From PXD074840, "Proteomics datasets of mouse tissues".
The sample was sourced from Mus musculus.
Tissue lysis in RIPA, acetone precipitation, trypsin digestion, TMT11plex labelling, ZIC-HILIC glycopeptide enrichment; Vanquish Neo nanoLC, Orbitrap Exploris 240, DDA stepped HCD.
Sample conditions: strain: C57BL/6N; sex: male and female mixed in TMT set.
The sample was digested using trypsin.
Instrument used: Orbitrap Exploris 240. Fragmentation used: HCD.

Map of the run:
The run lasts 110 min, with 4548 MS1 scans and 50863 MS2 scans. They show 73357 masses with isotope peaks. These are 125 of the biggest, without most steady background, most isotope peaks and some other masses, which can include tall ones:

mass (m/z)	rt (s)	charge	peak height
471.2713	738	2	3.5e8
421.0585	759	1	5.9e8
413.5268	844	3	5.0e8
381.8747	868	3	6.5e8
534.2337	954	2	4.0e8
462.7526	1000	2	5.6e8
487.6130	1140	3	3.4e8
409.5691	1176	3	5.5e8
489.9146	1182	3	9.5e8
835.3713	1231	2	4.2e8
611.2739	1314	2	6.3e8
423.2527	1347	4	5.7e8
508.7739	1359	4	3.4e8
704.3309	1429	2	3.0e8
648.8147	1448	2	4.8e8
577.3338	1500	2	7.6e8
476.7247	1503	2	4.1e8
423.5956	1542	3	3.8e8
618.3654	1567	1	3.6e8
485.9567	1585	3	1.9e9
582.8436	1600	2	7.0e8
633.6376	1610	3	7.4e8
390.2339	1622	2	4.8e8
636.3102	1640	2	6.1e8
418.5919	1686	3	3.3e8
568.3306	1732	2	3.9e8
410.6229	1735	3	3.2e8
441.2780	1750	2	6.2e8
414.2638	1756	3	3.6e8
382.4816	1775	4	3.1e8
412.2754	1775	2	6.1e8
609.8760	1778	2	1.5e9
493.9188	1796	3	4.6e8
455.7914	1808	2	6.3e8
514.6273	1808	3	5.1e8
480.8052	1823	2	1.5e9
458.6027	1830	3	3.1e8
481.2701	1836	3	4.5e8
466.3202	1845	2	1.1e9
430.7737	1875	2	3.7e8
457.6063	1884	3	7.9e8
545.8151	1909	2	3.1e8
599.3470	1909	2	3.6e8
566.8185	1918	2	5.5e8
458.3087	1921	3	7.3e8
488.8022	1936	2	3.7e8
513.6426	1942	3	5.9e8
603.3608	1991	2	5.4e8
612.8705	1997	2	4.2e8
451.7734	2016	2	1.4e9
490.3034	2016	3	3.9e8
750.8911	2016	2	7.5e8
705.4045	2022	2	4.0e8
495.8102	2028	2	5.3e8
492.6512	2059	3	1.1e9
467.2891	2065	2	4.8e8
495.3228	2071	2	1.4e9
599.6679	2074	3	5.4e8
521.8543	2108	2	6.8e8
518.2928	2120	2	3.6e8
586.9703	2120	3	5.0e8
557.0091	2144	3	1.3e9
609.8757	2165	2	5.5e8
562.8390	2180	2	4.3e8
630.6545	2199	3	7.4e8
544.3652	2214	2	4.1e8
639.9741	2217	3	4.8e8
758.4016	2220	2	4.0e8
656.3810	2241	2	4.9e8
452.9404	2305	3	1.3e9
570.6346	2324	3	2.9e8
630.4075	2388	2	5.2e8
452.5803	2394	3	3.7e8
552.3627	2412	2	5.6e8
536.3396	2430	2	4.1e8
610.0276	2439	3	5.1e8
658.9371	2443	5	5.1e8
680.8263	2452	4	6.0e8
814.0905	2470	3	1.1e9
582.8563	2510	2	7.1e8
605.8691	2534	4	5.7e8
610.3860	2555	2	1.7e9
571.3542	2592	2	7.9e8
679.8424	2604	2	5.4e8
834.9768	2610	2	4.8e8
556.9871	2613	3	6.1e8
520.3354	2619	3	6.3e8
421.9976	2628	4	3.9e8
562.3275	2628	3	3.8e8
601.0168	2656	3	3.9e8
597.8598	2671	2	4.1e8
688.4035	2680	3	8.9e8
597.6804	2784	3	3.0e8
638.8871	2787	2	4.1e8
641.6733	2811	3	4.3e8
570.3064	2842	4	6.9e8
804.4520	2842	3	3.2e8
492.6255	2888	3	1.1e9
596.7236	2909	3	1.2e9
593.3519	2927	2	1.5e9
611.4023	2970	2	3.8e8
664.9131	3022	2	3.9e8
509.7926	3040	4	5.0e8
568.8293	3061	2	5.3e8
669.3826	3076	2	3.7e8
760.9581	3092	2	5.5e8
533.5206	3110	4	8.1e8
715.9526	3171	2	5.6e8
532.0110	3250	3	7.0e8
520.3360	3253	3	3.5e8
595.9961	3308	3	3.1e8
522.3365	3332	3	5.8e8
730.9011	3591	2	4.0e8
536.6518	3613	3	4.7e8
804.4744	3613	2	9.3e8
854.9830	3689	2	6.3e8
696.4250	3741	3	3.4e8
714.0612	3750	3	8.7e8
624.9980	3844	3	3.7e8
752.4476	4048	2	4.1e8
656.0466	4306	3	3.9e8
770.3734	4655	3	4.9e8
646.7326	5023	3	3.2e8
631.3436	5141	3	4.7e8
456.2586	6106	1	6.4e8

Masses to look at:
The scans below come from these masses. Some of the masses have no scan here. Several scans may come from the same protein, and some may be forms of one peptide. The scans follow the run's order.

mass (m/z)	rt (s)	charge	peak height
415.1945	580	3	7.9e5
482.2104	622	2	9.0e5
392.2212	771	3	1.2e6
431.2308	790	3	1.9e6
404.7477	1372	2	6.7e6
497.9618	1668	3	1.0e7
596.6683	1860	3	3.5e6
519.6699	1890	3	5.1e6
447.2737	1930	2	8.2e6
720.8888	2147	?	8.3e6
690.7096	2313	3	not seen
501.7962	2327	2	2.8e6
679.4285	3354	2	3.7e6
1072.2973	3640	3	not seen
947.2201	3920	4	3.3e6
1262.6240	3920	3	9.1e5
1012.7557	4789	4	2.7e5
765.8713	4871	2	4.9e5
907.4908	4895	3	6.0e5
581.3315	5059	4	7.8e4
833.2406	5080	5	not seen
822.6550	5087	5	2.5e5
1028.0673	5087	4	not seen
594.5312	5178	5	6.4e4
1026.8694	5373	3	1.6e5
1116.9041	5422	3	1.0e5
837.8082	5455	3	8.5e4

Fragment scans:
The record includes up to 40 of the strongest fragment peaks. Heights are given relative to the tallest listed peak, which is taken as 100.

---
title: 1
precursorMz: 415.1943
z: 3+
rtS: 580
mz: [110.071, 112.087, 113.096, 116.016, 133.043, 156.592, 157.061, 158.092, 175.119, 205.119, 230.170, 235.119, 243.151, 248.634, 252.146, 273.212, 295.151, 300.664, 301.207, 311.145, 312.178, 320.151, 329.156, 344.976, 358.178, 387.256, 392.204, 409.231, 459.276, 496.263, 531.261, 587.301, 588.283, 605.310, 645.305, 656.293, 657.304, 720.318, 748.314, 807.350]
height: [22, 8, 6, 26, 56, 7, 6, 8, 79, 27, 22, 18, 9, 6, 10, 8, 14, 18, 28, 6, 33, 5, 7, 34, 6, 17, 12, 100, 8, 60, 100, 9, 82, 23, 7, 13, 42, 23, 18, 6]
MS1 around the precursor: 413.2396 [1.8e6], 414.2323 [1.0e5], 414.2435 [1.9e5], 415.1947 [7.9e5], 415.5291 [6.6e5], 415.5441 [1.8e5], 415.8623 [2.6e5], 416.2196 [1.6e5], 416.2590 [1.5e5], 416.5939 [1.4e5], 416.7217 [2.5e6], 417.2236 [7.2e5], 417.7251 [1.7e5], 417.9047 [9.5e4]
Peaks accounted for: b3 = 531.261, y3 = 409.231, b4 = 588.283, y1 = 175.119, y4 = 496.263, immonium C(cam) = 133.043, y2 = 312.178, b1 = 301.207, y3²⁺ = 205.119, a5 = 720.318, cleaved tag = 230.170, immonium H = 110.071, int(PH) = 235.119, b5 = 748.314, y2-NH3 = 295.151, y5 = 656.293, y3-NH3 = 392.204, immonium R-NH3 = 112.087, a1 = 273.212, y1-NH3 = 158.092, y2²⁺ = 156.592, y4²⁺ = 248.634
Best match: [+229.1629]-ADDGC[+57.0215]SPHR [very strong]
Source protein: Ly6/PLAUR domain-containing protein 3 (Lypd3, Q91YK8)

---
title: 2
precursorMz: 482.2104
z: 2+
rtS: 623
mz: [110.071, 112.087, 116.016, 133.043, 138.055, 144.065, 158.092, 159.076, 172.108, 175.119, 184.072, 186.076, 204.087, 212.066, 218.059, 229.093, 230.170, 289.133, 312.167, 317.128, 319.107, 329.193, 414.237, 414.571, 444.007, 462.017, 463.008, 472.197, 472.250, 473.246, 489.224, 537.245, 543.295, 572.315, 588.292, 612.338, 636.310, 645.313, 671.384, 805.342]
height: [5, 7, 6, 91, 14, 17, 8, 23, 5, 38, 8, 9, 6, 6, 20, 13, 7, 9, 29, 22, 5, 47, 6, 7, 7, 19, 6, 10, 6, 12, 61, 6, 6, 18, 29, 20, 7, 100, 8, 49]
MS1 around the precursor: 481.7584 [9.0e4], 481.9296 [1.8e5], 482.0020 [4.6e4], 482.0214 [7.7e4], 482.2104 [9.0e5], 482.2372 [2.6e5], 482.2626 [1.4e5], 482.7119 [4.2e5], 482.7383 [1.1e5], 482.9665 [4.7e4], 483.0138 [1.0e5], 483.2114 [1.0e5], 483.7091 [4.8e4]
Peaks accounted for: y6 = 645.313, immonium C(cam) = 133.043, y4 = 489.224, y7 = 805.342, y3 = 329.193, y1 = 175.119, y3-NH3 = 312.167, y5 = 588.292, b2 = 159.076, int(C[+57.0215]GV) = 317.128, int(C[+57.0215]G) = 218.059, y4-NH3 = 472.197, y1-NH3 = 158.092, immonium R-NH3 = 112.087, b3 = 319.107
Best match: SAC[+57.0215]GVC[+57.0215]PGR [very strong]
Source protein: Large ribosomal subunit protein eL34 (Rpl34, Q9D1R9)

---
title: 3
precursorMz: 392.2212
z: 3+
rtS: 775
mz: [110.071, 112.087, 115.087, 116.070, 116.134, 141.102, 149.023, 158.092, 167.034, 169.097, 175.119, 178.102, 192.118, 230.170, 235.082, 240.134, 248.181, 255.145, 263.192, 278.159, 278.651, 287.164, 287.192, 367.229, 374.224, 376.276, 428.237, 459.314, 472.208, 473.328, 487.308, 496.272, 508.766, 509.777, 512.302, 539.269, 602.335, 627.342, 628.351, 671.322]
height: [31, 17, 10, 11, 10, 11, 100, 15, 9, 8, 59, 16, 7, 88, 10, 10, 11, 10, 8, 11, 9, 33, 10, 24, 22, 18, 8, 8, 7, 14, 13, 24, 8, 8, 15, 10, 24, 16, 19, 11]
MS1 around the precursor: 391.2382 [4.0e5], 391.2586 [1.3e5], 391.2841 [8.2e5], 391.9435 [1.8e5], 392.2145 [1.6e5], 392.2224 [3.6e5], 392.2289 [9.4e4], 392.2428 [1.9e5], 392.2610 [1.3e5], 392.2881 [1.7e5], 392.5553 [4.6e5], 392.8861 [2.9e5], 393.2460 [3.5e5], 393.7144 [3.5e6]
Peaks accounted for: cleaved tag = 230.170, y1 = 175.119, y4²⁺ = 287.164, b4 = 602.335, b2 = 374.224, immonium R-NH3 = 112.087, y1-NH3 = 158.092, b3 = 487.308, y5-NH3 = 671.322, b1 = 287.192, y4-NH3²⁺ = 278.651, y3-NH3 = 428.237, a3 = 459.314
Best match: [+229.1629]-GSLDQNRR [strong]
Source protein: Glutathione synthetase (Gss, P51855)

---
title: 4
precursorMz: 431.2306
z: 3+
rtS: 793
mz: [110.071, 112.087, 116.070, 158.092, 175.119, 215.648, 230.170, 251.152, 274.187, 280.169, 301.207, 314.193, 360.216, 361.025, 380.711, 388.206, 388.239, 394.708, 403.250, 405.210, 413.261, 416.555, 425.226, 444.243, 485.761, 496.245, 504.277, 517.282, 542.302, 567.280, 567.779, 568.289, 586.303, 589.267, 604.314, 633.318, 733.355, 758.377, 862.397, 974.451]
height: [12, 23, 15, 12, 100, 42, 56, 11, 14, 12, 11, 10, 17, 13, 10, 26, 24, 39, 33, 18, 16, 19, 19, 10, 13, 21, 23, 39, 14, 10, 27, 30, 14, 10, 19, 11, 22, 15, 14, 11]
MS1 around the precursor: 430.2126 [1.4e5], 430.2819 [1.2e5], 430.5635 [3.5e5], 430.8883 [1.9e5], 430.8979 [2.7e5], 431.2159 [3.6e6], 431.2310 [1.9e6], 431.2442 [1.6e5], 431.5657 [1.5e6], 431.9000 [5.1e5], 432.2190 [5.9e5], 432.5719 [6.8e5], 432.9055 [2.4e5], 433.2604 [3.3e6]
Peaks accounted for: y1 = 175.119, cleaved tag = 230.170, b5²⁺ = 394.708, immonium R-NH3 = 112.087, y4 = 504.277, p-H2O³⁺ = 425.226, y3 = 405.210, b7-H2O²⁺ = 485.761, y1-NH3 = 158.092, y5 = 633.318, b2²⁺ = 251.152, b6²⁺ = 444.243
Best match: [+229.1629]-RDGTEVTER [very strong]
Source protein: Collagen alpha-1(XVII) chain (Col17a1, Q07563)

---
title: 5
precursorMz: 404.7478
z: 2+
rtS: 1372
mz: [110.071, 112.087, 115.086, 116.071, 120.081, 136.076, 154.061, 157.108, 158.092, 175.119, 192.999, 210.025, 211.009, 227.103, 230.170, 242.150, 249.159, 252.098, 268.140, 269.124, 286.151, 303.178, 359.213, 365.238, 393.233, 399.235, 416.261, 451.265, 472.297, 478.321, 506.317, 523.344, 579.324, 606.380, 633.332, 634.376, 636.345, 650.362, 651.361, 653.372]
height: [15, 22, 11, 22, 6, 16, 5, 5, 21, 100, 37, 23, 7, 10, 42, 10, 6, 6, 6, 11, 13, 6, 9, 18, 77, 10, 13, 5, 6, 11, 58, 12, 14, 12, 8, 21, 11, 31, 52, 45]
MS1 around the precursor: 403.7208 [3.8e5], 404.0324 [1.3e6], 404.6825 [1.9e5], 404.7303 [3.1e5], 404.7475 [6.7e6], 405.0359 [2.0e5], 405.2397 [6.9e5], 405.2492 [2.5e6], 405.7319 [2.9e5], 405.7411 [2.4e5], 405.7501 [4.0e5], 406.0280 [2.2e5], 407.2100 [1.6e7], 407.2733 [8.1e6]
Peaks accounted for: none made
Best match: unidentified

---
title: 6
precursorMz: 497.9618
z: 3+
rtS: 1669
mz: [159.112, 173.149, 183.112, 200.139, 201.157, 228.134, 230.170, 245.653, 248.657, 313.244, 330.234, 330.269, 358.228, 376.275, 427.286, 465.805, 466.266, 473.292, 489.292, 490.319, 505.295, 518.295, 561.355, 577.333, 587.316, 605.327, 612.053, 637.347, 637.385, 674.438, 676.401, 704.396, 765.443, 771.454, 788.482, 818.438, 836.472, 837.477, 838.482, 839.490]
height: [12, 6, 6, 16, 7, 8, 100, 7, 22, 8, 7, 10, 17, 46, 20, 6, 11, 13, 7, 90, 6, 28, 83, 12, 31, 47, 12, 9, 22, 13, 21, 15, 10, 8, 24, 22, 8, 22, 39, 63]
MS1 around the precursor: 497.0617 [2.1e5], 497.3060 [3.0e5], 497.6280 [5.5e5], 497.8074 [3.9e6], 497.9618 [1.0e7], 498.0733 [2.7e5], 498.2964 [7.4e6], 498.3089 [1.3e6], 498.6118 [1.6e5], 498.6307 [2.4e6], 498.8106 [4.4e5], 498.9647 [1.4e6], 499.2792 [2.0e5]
Peaks accounted for: none made
Best match: none found

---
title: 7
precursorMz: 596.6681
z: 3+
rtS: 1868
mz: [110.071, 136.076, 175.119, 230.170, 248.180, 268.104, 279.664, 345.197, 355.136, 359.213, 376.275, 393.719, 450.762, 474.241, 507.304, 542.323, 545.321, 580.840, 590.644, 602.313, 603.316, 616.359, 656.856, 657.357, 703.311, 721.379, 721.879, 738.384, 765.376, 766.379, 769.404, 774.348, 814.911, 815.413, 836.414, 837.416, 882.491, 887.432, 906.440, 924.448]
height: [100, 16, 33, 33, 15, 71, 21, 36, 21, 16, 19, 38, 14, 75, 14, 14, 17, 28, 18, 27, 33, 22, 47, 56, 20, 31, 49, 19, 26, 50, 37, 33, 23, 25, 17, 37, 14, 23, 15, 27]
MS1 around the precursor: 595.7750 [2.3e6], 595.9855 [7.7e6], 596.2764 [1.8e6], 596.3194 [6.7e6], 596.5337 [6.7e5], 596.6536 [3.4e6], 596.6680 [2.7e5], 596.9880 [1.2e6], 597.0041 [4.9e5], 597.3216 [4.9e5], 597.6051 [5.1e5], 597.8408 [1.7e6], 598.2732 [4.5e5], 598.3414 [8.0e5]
Peaks accounted for: none made
Best match: none found

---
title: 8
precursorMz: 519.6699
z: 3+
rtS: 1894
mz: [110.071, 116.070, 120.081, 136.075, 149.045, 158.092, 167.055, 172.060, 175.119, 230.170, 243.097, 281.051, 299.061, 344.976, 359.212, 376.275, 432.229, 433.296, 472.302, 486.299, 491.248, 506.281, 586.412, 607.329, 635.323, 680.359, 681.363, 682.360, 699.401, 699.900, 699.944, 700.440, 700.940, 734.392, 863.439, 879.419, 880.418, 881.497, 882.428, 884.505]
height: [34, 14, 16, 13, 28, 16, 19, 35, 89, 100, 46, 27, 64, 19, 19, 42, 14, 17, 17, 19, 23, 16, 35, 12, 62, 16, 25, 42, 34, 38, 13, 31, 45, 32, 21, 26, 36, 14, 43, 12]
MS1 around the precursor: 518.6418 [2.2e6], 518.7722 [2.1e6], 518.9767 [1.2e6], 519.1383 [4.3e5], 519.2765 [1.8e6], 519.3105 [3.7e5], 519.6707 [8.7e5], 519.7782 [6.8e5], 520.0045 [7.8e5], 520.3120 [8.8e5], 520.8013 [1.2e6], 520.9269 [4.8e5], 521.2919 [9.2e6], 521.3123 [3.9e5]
Peaks accounted for: cleaved tag = 230.170, y1 = 376.275, y3 = 586.412, b5²⁺ = 486.299
Best match: [+229.1629]-K[+229.1629]GPTEPLK[+229.1629] [strong]
Source protein: Pyridoxal phosphate homeostasis protein (Plpbp, Q9Z2Y8)

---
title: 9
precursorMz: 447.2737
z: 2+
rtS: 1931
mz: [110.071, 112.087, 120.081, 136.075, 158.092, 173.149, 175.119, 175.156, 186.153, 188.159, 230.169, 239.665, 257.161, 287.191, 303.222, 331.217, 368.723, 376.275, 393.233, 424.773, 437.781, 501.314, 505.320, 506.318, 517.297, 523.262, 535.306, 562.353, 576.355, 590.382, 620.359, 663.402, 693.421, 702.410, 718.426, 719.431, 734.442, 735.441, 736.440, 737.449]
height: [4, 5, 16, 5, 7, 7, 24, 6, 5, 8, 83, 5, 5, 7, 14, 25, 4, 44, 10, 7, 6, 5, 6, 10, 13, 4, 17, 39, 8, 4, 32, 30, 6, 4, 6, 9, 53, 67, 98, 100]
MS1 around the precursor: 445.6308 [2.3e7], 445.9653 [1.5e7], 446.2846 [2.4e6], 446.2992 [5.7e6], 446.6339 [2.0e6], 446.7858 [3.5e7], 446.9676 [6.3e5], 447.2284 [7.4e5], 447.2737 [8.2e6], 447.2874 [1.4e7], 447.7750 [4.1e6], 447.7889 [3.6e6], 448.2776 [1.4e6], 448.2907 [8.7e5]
Peaks accounted for: none made
Best match: no confident match

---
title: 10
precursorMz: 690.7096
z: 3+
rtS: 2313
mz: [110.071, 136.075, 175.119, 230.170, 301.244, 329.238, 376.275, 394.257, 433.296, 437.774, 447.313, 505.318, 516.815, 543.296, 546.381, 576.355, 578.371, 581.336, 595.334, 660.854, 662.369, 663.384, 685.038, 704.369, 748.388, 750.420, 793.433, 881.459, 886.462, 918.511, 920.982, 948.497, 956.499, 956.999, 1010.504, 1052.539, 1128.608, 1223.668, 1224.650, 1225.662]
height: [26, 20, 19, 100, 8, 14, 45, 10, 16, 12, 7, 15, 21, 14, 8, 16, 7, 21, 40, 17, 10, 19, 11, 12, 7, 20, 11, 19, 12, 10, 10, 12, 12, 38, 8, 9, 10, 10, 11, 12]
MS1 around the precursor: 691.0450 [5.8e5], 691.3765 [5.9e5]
Peaks accounted for: cleaved tag = 230.170, y1 = 376.275, b6²⁺ = 595.334, y5 = 750.420, y6 = 881.459, y4 = 663.384, b7²⁺ = 660.854, y3 = 576.355, y2 = 505.318, b8²⁺ = 704.369, b4²⁺ = 437.774, p-NH3³⁺ = 685.038, b3²⁺ = 394.257, y7 = 1010.504
Best match: [+229.1629]-AK[+229.1629]ESWEMSSAEK[+229.1629] [very strong]
Source protein: Peptidyl-prolyl cis-trans isomerase FKBP4 (Fkbp4, P30416)

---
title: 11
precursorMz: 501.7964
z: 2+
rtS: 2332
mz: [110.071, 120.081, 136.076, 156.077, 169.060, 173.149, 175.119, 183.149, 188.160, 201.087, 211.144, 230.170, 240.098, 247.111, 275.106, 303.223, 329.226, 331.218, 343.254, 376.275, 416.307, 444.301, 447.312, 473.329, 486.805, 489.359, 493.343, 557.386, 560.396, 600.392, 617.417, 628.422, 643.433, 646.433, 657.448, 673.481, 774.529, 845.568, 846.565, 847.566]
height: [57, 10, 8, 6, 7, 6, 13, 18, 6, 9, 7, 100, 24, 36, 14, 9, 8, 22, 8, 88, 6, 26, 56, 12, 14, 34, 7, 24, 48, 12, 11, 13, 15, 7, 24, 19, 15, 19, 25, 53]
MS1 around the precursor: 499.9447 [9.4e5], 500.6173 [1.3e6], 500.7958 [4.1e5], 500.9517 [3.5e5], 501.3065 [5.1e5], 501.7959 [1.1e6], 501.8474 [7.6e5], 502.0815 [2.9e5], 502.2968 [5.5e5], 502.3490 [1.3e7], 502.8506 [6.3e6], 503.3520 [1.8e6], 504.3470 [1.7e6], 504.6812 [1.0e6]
Peaks accounted for: cleaved tag = 230.170, y1 = 376.275, y3 = 560.396, a2 = 247.111, y2 = 489.359, y4 = 657.448, b2 = 275.106, y4²⁺ = 329.226
Best match: [+42.0106]-MTAPAIK[+229.1629] [very strong]
Source protein: Insulin-like growth factor 1 (Igf1, Q8CAR0)

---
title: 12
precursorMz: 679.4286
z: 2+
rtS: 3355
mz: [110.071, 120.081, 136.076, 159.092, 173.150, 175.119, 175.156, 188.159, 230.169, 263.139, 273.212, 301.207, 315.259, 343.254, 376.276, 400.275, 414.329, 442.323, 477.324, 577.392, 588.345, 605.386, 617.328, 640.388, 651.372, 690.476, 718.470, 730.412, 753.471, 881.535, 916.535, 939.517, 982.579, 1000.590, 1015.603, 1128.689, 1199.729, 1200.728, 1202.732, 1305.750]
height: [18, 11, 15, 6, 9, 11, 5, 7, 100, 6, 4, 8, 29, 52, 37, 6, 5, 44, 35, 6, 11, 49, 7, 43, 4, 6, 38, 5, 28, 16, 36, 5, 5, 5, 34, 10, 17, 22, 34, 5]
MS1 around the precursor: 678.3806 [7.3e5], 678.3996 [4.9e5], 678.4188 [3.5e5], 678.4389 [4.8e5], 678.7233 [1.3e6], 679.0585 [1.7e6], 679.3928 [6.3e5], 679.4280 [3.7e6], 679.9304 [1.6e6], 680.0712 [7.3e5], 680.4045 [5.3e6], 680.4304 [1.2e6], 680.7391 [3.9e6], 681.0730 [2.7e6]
Peaks accounted for: cleaved tag = 230.169, b1 = 343.254, b3 = 605.386, b2 = 442.323, y3 = 640.388, b4 = 718.470, y1 = 376.276, y5 = 916.535, y2 = 477.324, y6 = 1015.603, a1 = 315.259, y4 = 753.471, b5 = 881.535, immonium Y = 136.076, a3 = 577.392, int(VY) = 263.139, a4 = 690.476, a2 = 414.329, b6 = 982.579
Best match: [+229.1629]-IVYLYTK[+229.1629] [very strong]
Source protein: Large ribosomal subunit protein eL34 (Rpl34, Q9D1R9)

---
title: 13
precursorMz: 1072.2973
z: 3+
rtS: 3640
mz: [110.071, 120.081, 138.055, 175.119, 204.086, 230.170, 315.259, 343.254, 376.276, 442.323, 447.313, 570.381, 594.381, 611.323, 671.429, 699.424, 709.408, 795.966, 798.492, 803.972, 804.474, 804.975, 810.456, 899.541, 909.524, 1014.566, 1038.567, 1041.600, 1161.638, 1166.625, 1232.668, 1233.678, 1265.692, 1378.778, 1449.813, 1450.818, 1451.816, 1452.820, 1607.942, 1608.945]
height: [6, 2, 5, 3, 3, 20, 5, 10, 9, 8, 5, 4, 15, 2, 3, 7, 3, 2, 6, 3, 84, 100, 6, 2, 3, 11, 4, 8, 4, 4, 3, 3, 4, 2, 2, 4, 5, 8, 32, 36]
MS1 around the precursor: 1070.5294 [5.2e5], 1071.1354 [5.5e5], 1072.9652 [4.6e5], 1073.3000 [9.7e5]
Peaks accounted for: none made
Best match: unassigned

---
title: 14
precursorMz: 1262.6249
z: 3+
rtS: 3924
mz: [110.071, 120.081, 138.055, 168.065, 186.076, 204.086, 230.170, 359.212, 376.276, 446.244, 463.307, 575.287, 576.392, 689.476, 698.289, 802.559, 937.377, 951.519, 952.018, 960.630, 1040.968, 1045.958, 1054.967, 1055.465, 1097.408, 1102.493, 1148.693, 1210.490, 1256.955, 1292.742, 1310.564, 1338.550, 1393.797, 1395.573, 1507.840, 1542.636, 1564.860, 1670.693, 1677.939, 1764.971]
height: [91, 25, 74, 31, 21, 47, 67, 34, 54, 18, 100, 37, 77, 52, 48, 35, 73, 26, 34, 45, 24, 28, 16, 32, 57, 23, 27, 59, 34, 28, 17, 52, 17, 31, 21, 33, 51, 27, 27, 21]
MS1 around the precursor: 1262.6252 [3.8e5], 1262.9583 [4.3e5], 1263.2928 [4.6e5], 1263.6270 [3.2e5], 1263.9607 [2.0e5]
Peaks accounted for: y2 = 463.307, immonium H = 110.071, y3 = 576.392, b6 = 937.377, cleaved tag = 230.170, b8 = 1210.490, b7 = 1097.408, y1 = 376.276, y4 = 689.476, b9 = 1338.550, y15 = 1564.860, y7 = 960.630, b3 = 575.287, y5 = 802.559, p-NH3³⁺ = 1256.955, b1 = 359.212, y18²⁺ iso1 = 952.018, b11 = 1542.636, b16²⁺ iso1 = 1055.465, b10 = 1395.573, y11 = 1292.742, b16-H2O²⁺ = 1045.958, y16 = 1677.939, b12 = 1670.693, y9 = 1148.693, y18²⁺ = 951.519, immonium F = 120.081, b17-H2O²⁺ = 1102.493, y17 = 1764.971, y14 = 1507.840, b2 = 446.244, a9 = 1310.564, y12 = 1393.797, b16²⁺ = 1054.967
Best match: [+229.1629]-ESESC[+57.0215]DC[+57.0215]LQGFQLTHSLGGGTGSGMGTLLISK[+229.1629] [very strong]
Source protein: Tubulin beta-2A chain (Tubb2a, Q7TMM9) (or a close relative)

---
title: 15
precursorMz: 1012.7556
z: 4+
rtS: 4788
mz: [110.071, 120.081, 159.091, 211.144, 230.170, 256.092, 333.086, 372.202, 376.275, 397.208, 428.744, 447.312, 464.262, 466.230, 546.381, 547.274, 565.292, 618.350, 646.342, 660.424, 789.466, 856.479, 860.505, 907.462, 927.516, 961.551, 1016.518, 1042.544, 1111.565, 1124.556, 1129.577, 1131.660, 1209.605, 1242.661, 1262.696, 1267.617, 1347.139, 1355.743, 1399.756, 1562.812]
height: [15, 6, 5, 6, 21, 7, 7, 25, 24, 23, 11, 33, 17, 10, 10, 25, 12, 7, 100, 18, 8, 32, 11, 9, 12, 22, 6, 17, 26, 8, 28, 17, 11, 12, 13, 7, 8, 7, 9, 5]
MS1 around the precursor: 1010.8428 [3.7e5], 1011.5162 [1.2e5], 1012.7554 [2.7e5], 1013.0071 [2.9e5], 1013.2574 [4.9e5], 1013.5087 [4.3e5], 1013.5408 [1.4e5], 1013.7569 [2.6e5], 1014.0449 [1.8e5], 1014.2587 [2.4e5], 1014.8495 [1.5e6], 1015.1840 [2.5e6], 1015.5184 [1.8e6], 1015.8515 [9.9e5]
Peaks accounted for: b4 = 646.342, y2 = 447.312, b6 = 856.479, b9 = 1129.577, b9-H2O = 1111.565, b3 = 547.274, y1 = 376.275, int(PLAD) = 397.208, y7 = 961.551, cleaved tag = 230.170, y4 = 660.424, y9 = 1131.660, b8 = 1042.544, immonium H = 110.071, y10 = 1262.696, b7 = 927.516, b10 = 1242.661, y6 = 860.505, y20²⁺ = 1209.605, y3 = 546.381, y14²⁺ = 907.462, y11 = 1399.756, y5 = 789.466, y22²⁺ = 1347.139, y18²⁺ = 1124.556, b11 = 1355.743, a4 = 618.350, int(C[+57.0215]DG) = 333.086, y16²⁺ = 1016.518, int(PL) = 211.144, immonium F = 120.081, y12 = 1562.812
Best match: [+229.1629]-MGEVPLADSILC[+57.0215]DGLTDAFHNYHMGITAENVAK[+229.1629] [very strong]
Source protein: Acetyl-CoA acetyltransferase, cytosolic (Acat2, Q8CAY6)

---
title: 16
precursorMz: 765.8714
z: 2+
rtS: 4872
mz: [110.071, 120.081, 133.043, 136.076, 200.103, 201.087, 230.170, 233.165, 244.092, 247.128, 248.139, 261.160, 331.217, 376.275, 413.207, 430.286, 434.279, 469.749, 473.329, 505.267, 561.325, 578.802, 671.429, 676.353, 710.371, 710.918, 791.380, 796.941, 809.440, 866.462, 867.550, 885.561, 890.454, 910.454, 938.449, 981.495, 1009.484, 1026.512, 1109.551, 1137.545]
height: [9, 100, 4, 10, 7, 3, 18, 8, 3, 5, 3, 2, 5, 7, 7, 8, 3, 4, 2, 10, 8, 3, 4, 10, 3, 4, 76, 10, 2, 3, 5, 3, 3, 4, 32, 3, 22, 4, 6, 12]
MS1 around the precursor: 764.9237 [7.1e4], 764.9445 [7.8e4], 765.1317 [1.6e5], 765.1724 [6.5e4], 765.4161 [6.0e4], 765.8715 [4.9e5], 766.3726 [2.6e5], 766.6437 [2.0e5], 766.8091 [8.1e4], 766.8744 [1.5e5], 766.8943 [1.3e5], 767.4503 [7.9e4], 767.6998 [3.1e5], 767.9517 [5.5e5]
Peaks accounted for: none made
Best match: unknown

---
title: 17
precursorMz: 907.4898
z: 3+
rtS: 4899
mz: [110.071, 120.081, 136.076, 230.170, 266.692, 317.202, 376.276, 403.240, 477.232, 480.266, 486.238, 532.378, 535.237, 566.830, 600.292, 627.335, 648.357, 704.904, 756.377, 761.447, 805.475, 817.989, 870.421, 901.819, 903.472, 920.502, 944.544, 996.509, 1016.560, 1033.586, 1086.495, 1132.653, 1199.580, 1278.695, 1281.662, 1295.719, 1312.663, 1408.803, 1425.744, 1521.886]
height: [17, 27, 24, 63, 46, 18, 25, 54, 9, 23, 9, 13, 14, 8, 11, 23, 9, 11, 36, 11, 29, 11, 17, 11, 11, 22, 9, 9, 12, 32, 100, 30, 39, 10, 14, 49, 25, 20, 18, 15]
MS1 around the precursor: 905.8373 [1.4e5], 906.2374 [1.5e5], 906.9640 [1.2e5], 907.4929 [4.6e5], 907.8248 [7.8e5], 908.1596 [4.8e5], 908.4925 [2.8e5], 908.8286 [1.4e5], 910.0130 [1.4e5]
Peaks accounted for: b7 = 1086.495, cleaved tag = 230.170, y5²⁺ = 403.240, y9 = 1295.719, y2²⁺ = 266.692, b8 = 1199.580, b4 = 756.377, y7 = 1033.586, y8 = 1132.653, y5 = 805.475, immonium F = 120.081, y1 = 376.276, b9 = 1312.663, immonium Y = 136.076, b3 = 627.335, b2 = 480.266, y6 = 920.502, y10 = 1408.803, b1 = 317.202, b10 = 1425.744, b5 = 870.421, y11 = 1521.886, y2 = 532.378, y7-NH3 = 1016.560, y12²⁺ = 817.989, y6-NH3 = 903.472, y11²⁺ = 761.447, p-NH3³⁺ = 901.819, y10²⁺ = 704.904, y9-NH3 = 1278.695, y9²⁺ = 648.357, y8²⁺ = 566.830
Best match: [+229.1629]-SYFENTDILIYVIDSADRK[+229.1629] [very strong]
Source protein: ADP-ribosylation factor-like protein 3 (Arl3, Q9WUL7)

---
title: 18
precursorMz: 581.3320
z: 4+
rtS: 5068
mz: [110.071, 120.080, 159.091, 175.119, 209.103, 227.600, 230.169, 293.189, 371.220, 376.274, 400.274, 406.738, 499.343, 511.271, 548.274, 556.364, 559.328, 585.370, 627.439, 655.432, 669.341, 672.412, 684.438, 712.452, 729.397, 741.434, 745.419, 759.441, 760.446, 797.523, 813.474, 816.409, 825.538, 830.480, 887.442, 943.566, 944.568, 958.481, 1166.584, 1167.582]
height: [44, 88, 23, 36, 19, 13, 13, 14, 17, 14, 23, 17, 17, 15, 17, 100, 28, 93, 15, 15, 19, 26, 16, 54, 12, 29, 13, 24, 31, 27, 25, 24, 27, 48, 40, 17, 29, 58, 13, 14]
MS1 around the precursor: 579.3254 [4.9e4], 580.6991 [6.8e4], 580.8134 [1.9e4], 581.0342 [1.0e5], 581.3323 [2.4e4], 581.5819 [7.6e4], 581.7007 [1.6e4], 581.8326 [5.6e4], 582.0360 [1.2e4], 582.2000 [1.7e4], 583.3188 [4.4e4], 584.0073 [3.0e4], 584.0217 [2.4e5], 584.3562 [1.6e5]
Peaks accounted for: b4 = 556.364, immonium F = 120.080, y9 = 958.481, b6 = 712.452, immonium H = 110.071, y8 = 887.442, y1 = 175.119, b7 = 825.538, y7 = 816.409, b2 = 400.274, int(AH) = 209.103, y6 = 669.341, y10²⁺ = 548.274, b3 = 499.343, y4 = 511.271, b5 = 655.432, a5 = 627.439, y11 iso1 = 1167.582, cleaved tag = 230.169, y11 = 1166.584
Best match: [+229.1629]-GLVGVGLFALAHAAFSAAQHR [very strong]
Source protein: ER membrane protein complex subunit 5 (Mmgt1, Q8K273)
Further peaks fit a co-eluting peptide: [+229.1629]-SEILSAILVPLTVR (3+), giving b3 = 559.328, y5 = 585.370, b4 = 672.412, y6 = 684.438, b5 = 759.441, y7 = 797.523, b6 = 830.480, b7 = 943.566

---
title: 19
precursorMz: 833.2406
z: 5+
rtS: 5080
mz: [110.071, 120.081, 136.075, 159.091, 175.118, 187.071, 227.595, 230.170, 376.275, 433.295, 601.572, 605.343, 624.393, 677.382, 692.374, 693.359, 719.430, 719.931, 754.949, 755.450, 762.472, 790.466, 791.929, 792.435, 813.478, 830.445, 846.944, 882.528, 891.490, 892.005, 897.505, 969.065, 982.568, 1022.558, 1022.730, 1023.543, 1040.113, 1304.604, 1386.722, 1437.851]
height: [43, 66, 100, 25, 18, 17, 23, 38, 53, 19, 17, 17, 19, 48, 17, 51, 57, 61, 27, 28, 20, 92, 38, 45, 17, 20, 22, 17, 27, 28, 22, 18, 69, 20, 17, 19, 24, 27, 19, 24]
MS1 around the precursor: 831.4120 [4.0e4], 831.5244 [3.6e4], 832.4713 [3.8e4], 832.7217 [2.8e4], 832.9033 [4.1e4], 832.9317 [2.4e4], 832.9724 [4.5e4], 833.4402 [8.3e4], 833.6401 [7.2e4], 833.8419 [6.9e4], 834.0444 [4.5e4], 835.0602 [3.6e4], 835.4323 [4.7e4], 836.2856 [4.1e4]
Peaks accounted for: immonium Y = 136.075, b6 = 790.466, y16²⁺ = 982.568, immonium F = 120.081, y10²⁺ iso1 = 719.931, y10²⁺ = 719.430, b5 = 677.382, immonium H = 110.071, cleaved tag = 230.170, y11²⁺ iso1 = 755.450, y11²⁺ = 754.949, y10 = 1437.851, b8-H2O = 1022.558, a6 = 762.472, y1 = 175.118, y14²⁺ = 882.528, int(GE) = 187.071
Best match: [+229.1629]-ATFAGLYSLDMGEEGDQAIAEALAAPSHFVLK[+229.1629]PQR [weak]
Source protein: Glutathione synthetase (Gss, P51855), if the peptide is right

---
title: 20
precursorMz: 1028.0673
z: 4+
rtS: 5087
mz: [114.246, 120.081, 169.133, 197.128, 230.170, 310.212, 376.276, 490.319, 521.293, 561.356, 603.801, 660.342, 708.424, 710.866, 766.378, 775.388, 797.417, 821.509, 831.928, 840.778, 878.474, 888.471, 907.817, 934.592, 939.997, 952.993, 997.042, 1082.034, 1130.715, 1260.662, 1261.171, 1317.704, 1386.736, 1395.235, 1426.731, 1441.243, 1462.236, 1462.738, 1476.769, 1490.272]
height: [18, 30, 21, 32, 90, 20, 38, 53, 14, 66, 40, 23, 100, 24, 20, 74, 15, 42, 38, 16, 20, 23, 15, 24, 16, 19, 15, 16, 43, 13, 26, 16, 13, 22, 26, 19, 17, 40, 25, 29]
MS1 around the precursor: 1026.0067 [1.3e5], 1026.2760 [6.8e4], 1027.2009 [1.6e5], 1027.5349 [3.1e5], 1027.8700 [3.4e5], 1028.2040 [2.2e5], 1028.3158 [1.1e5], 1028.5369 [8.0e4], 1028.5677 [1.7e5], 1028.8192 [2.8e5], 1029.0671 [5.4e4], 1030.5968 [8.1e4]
Peaks accounted for: y4 = 708.424, cleaved tag = 230.170, b11²⁺ = 775.388, y3 = 561.356, y2 = 490.319, y8 = 1130.715, y5 = 821.509, b8²⁺ = 603.801, b12²⁺ = 831.928, y1 = 376.276, int(VP) = 197.128, immonium F = 120.081, b21²⁺ = 1490.272, b17²⁺ iso1 = 1261.171, y6 = 934.592, b10²⁺ = 710.866, b9²⁺ = 660.342, b13²⁺ = 888.471, int(VP-CO) = 169.133, int(PVL) = 310.212, b11-H2O²⁺ = 766.378, b18³⁺ = 878.474, b14²⁺ = 952.993, b16²⁺ = 1082.034, b17³⁺ = 840.778, b17²⁺ = 1260.662
Best match: [+229.1629]-RFEETGQELTELLEEEK[+229.1629]LSC[+57.0215]VPVLIFANK[+229.1629] [very strong]
Source protein: ADP-ribosylation factor-like protein 3 (Arl3, Q9WUL7)

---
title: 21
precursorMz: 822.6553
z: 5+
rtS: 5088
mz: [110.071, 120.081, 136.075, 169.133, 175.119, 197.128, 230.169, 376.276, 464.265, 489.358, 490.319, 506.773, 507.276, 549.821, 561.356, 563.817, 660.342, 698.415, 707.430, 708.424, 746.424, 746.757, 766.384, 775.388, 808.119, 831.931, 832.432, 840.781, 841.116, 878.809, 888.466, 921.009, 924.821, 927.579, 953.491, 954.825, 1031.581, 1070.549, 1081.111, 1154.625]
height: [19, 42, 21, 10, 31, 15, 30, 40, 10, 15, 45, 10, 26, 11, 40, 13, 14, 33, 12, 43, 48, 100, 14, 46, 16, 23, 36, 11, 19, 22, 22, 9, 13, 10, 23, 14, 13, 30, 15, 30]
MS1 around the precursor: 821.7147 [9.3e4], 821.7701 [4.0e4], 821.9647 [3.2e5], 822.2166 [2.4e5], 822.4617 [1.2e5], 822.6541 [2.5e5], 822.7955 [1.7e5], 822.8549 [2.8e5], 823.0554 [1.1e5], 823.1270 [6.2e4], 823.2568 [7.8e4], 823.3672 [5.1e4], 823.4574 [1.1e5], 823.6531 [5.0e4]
The same neutral mass as scan 20, in a different charge state and at about the same time. The peaks in common include that scan's b11²⁺, b12²⁺, b13²⁺, b17³⁺, y1, y2, y3 and y4.
Peaks accounted for: b11²⁺ = 775.388, y2 = 490.319, y4 = 708.424, immonium F = 120.081, y3 = 561.356, y1 = 376.276, b12²⁺ iso1 = 832.432, cleaved tag = 230.169, b12²⁺ = 831.931, b13²⁺ = 888.466, b17³⁺ iso1 = 841.116, b11-H2O²⁺ = 766.384, b9²⁺ = 660.342, b17³⁺ = 840.781
Best match: [+229.1629]-RFEETGQELTELLEEEK[+229.1629]LSC[+57.0215]VPVLIFANK[+229.1629] [strong]
Source protein: ADP-ribosylation factor-like protein 3 (Arl3, Q9WUL7)

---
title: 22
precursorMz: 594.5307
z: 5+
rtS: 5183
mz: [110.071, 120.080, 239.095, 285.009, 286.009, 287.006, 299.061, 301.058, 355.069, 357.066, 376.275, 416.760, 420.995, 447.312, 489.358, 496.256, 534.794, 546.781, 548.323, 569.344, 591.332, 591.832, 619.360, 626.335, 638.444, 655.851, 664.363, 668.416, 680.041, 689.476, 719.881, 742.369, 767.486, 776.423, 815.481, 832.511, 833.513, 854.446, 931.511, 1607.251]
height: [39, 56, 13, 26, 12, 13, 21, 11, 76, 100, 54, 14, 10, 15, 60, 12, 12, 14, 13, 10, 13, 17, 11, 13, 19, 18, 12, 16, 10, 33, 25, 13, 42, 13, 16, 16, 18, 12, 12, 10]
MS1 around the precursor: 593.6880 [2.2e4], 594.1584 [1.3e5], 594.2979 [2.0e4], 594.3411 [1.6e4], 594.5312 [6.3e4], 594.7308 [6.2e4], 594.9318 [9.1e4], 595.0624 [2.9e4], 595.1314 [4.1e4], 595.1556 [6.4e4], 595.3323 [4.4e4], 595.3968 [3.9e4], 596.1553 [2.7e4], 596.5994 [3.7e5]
Peaks accounted for: immonium H = 110.071, b10²⁺ = 719.881, b9²⁺ = 655.851, b8²⁺ iso1 = 591.832, y9²⁺ = 546.781, b8²⁺ = 591.332, y5 = 626.335, b11²⁺ = 776.423, y8²⁺ = 496.256, b6 = 931.511, y7 = 854.446, y17³⁺ = 680.041
Best match: [+229.1629]-DLTVLC[+57.0215]HLEQLLLVTHLDLSHNR [strong]
Source protein: Geranylgeranyl transferase type-2 subunit alpha (Rabggta, Q9JHK4)

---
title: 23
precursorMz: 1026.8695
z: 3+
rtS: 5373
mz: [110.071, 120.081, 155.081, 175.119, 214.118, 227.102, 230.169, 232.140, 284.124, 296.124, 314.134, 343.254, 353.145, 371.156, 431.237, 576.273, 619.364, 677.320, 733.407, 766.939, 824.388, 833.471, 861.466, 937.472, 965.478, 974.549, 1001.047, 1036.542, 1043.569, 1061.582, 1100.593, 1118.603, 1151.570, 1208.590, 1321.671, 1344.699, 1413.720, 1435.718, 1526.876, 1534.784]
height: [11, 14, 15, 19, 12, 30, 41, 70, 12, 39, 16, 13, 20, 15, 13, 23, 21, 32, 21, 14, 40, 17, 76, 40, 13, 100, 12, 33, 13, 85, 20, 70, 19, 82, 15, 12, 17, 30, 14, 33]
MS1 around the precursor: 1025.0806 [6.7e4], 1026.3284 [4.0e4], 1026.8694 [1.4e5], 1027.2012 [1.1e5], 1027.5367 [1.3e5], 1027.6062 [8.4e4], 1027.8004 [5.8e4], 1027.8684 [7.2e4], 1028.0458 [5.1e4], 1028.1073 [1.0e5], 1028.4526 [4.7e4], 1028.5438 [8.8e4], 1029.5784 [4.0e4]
Peaks accounted for: b6 = 974.549, b7 = 1061.582, y12 = 1208.590, b5 = 861.466, y2 = 232.140, b8 = 1118.603, cleaved tag = 230.169, y8 = 824.388, y9 = 937.472, int(PES-H2O) = 296.124, y10 = 1036.542, y15 = 1534.784, y7 = 677.320, y14 = 1435.718, int(PE) = 227.102, y6 = 576.273, b4 = 733.407, b3 = 619.364, b8-H2O = 1100.593, y1 = 175.119, y11 = 1151.570, a5 = 833.471, b11-H2O = 1413.720, int(PES) = 314.134, int(SGPE) = 371.156, int(GP) = 155.081, y13 = 1321.671, immonium F = 120.081, b7-H2O = 1043.569, b1 = 343.254, int(GPE) = 284.124, b10 = 1344.699, int(VN) = 214.118
Best match: [+229.1629]-LFENQLSGPESIVNIGDVLFTGTADGR [very strong]
Source protein: Adipocyte plasma membrane-associated protein (Apmap, Q9D7N9)

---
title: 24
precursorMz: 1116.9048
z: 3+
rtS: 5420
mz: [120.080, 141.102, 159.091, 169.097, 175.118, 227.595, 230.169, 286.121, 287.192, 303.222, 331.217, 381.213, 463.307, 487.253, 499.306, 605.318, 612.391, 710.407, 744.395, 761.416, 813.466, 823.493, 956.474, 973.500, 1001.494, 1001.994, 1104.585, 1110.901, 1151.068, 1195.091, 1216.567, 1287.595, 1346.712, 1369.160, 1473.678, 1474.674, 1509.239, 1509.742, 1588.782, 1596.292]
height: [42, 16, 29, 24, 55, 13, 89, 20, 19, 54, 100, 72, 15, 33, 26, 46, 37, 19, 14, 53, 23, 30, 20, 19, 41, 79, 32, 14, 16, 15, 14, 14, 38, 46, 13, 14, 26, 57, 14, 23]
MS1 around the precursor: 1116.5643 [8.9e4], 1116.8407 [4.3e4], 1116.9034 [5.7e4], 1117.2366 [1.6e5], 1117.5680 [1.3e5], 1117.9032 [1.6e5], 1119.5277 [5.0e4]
Peaks accounted for: b1 = 331.217, cleaved tag = 230.169, y16²⁺ iso1 = 1001.994, y5²⁺ = 381.213, y27²⁺ iso1 = 1509.742, y1 = 175.118, a1 = 303.222, y5 = 761.416, y4 = 605.318, immonium F = 120.080, y16²⁺ = 1001.494, b12 = 1346.712, b4 = 612.391, y7²⁺ = 487.253, b10 = 1104.585, immonium W = 159.091, y27²⁺ = 1509.239, b3 = 499.306, int(PA) = 169.097, b7 = 813.466, y7-NH3 = 956.474, int(PMG) = 286.121, y7 = 973.500, int(PA-CO) = 141.102, y19²⁺ = 1151.068, y10-NH3 = 1287.595, y5-NH3 = 744.395, y11-NH3 iso1 = 1474.674, y11-NH3 = 1473.678
Best match: [+229.1629]-TPALGGSFSGLEPMGLLWAMEPDRPFWR via the M+1 peak [strong]
Source protein: Acyl-coenzyme A thioesterase 1 (Acot1, O55137) (or a close relative)

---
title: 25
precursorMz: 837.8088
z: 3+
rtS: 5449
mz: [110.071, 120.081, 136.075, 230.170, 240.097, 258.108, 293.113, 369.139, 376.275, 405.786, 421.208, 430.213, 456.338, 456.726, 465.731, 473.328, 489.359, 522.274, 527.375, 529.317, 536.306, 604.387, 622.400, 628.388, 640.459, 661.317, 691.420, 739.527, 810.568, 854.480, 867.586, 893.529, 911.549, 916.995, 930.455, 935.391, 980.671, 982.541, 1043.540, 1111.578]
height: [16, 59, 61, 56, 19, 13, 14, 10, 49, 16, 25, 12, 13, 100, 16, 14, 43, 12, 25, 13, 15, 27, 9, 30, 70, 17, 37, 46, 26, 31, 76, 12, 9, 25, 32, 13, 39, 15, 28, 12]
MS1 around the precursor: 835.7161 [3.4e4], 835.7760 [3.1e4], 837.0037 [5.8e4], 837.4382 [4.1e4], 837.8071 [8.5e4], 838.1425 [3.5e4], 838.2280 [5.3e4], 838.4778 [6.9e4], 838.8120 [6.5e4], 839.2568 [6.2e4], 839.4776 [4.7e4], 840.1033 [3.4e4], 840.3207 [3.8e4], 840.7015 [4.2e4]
Peaks accounted for: b7 = 867.586, b4 = 640.459, immonium Y = 136.075, cleaved tag = 230.170, y1 = 376.275, b5 = 739.527, y2 = 489.359, b8 = 980.671, y4 = 691.420, y5 = 854.480, y3 = 604.387, b6 = 810.568, b3 = 527.375, int(EQ-H2O) = 240.097, y6 = 982.541, int(YE) = 293.113, b2 = 456.338, int(EQ) = 258.108, y7 = 1111.578
Best match: [+229.1629]-LLAIVAGLYEQEQYSDLK[+229.1629] [very strong]
Source protein: Rabankyrin-5 (Ankfy1, Q810B6)

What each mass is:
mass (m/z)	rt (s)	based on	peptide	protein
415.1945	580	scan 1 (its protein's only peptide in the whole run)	[+229.1629]-ADDGC[+57.0215]SPHR	Lypd3 (rests on one peptide)
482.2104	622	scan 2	SAC[+57.0215]GVC[+57.0215]PGR	Rpl34
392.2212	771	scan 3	[+229.1629]-GSLDQNRR	Gss
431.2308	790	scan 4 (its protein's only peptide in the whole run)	[+229.1629]-RDGTEVTER	Col17a1 (rests on one peptide)
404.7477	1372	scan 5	unknown	-
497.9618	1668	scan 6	unknown	-
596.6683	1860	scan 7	unknown	-
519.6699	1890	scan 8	[+229.1629]-K[+229.1629]GPTEPLK[+229.1629]	Plpbp
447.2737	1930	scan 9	unknown	-
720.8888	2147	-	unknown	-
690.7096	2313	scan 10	[+229.1629]-AK[+229.1629]ESWEMSSAEK[+229.1629]	Fkbp4
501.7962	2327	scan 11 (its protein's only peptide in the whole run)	[+42.0106]-MTAPAIK[+229.1629]	Igf1 (rests on one peptide)
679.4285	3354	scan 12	[+229.1629]-IVYLYTK[+229.1629]	Rpl34
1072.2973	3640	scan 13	unknown	-
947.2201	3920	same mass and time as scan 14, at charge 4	[+229.1629]-ESESC[+57.0215]DC[+57.0215]LQGFQLTHSLGGGTGSGMGTLLISK[+229.1629]	Tubb2a (or a close relative)
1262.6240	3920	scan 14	[+229.1629]-ESESC[+57.0215]DC[+57.0215]LQGFQLTHSLGGGTGSGMGTLLISK[+229.1629]	Tubb2a (or a close relative)
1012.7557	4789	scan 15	[+229.1629]-MGEVPLADSILC[+57.0215]DGLTDAFHNYHMGITAENVAK[+229.1629]	Acat2
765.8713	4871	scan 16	unknown	-
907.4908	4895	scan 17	[+229.1629]-SYFENTDILIYVIDSADRK[+229.1629]	Arl3
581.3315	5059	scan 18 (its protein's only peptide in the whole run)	[+229.1629]-GLVGVGLFALAHAAFSAAQHR	Mmgt1 (rests on one peptide)
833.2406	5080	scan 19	[+229.1629]-ATFAGLYSLDMGEEGDQAIAEALAAPSHFVLK[+229.1629]PQR (uncertain)	Gss, if the peptide is right
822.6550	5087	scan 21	[+229.1629]-RFEETGQELTELLEEEK[+229.1629]LSC[+57.0215]VPVLIFANK[+229.1629]	Arl3
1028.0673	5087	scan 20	[+229.1629]-RFEETGQELTELLEEEK[+229.1629]LSC[+57.0215]VPVLIFANK[+229.1629]	Arl3
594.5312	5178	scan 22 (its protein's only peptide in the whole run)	[+229.1629]-DLTVLC[+57.0215]HLEQLLLVTHLDLSHNR	Rabggta (rests on one peptide)
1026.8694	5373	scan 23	[+229.1629]-LFENQLSGPESIVNIGDVLFTGTADGR	Apmap
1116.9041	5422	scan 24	[+229.1629]-TPALGGSFSGLEPMGLLWAMEPDRPFWR via the M+1 peak	Acot1 (or a close relative)
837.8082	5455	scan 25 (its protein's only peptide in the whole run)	[+229.1629]-LLAIVAGLYEQEQYSDLK[+229.1629]	Ankfy1 (rests on one peptide)

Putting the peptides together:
- Scans 2 and 12: 2 peptides of Large ribosomal subunit protein eL34 (Rpl34, Q9D1R9). These scans cover residues 30-36 and 44-52 of its 117 residues.
- Scans 17, 20 and 21: 2 peptides of ADP-ribosylation factor-like protein 3 (Arl3, Q9WUL7). These scans cover residues 80-127 of its 182 residues.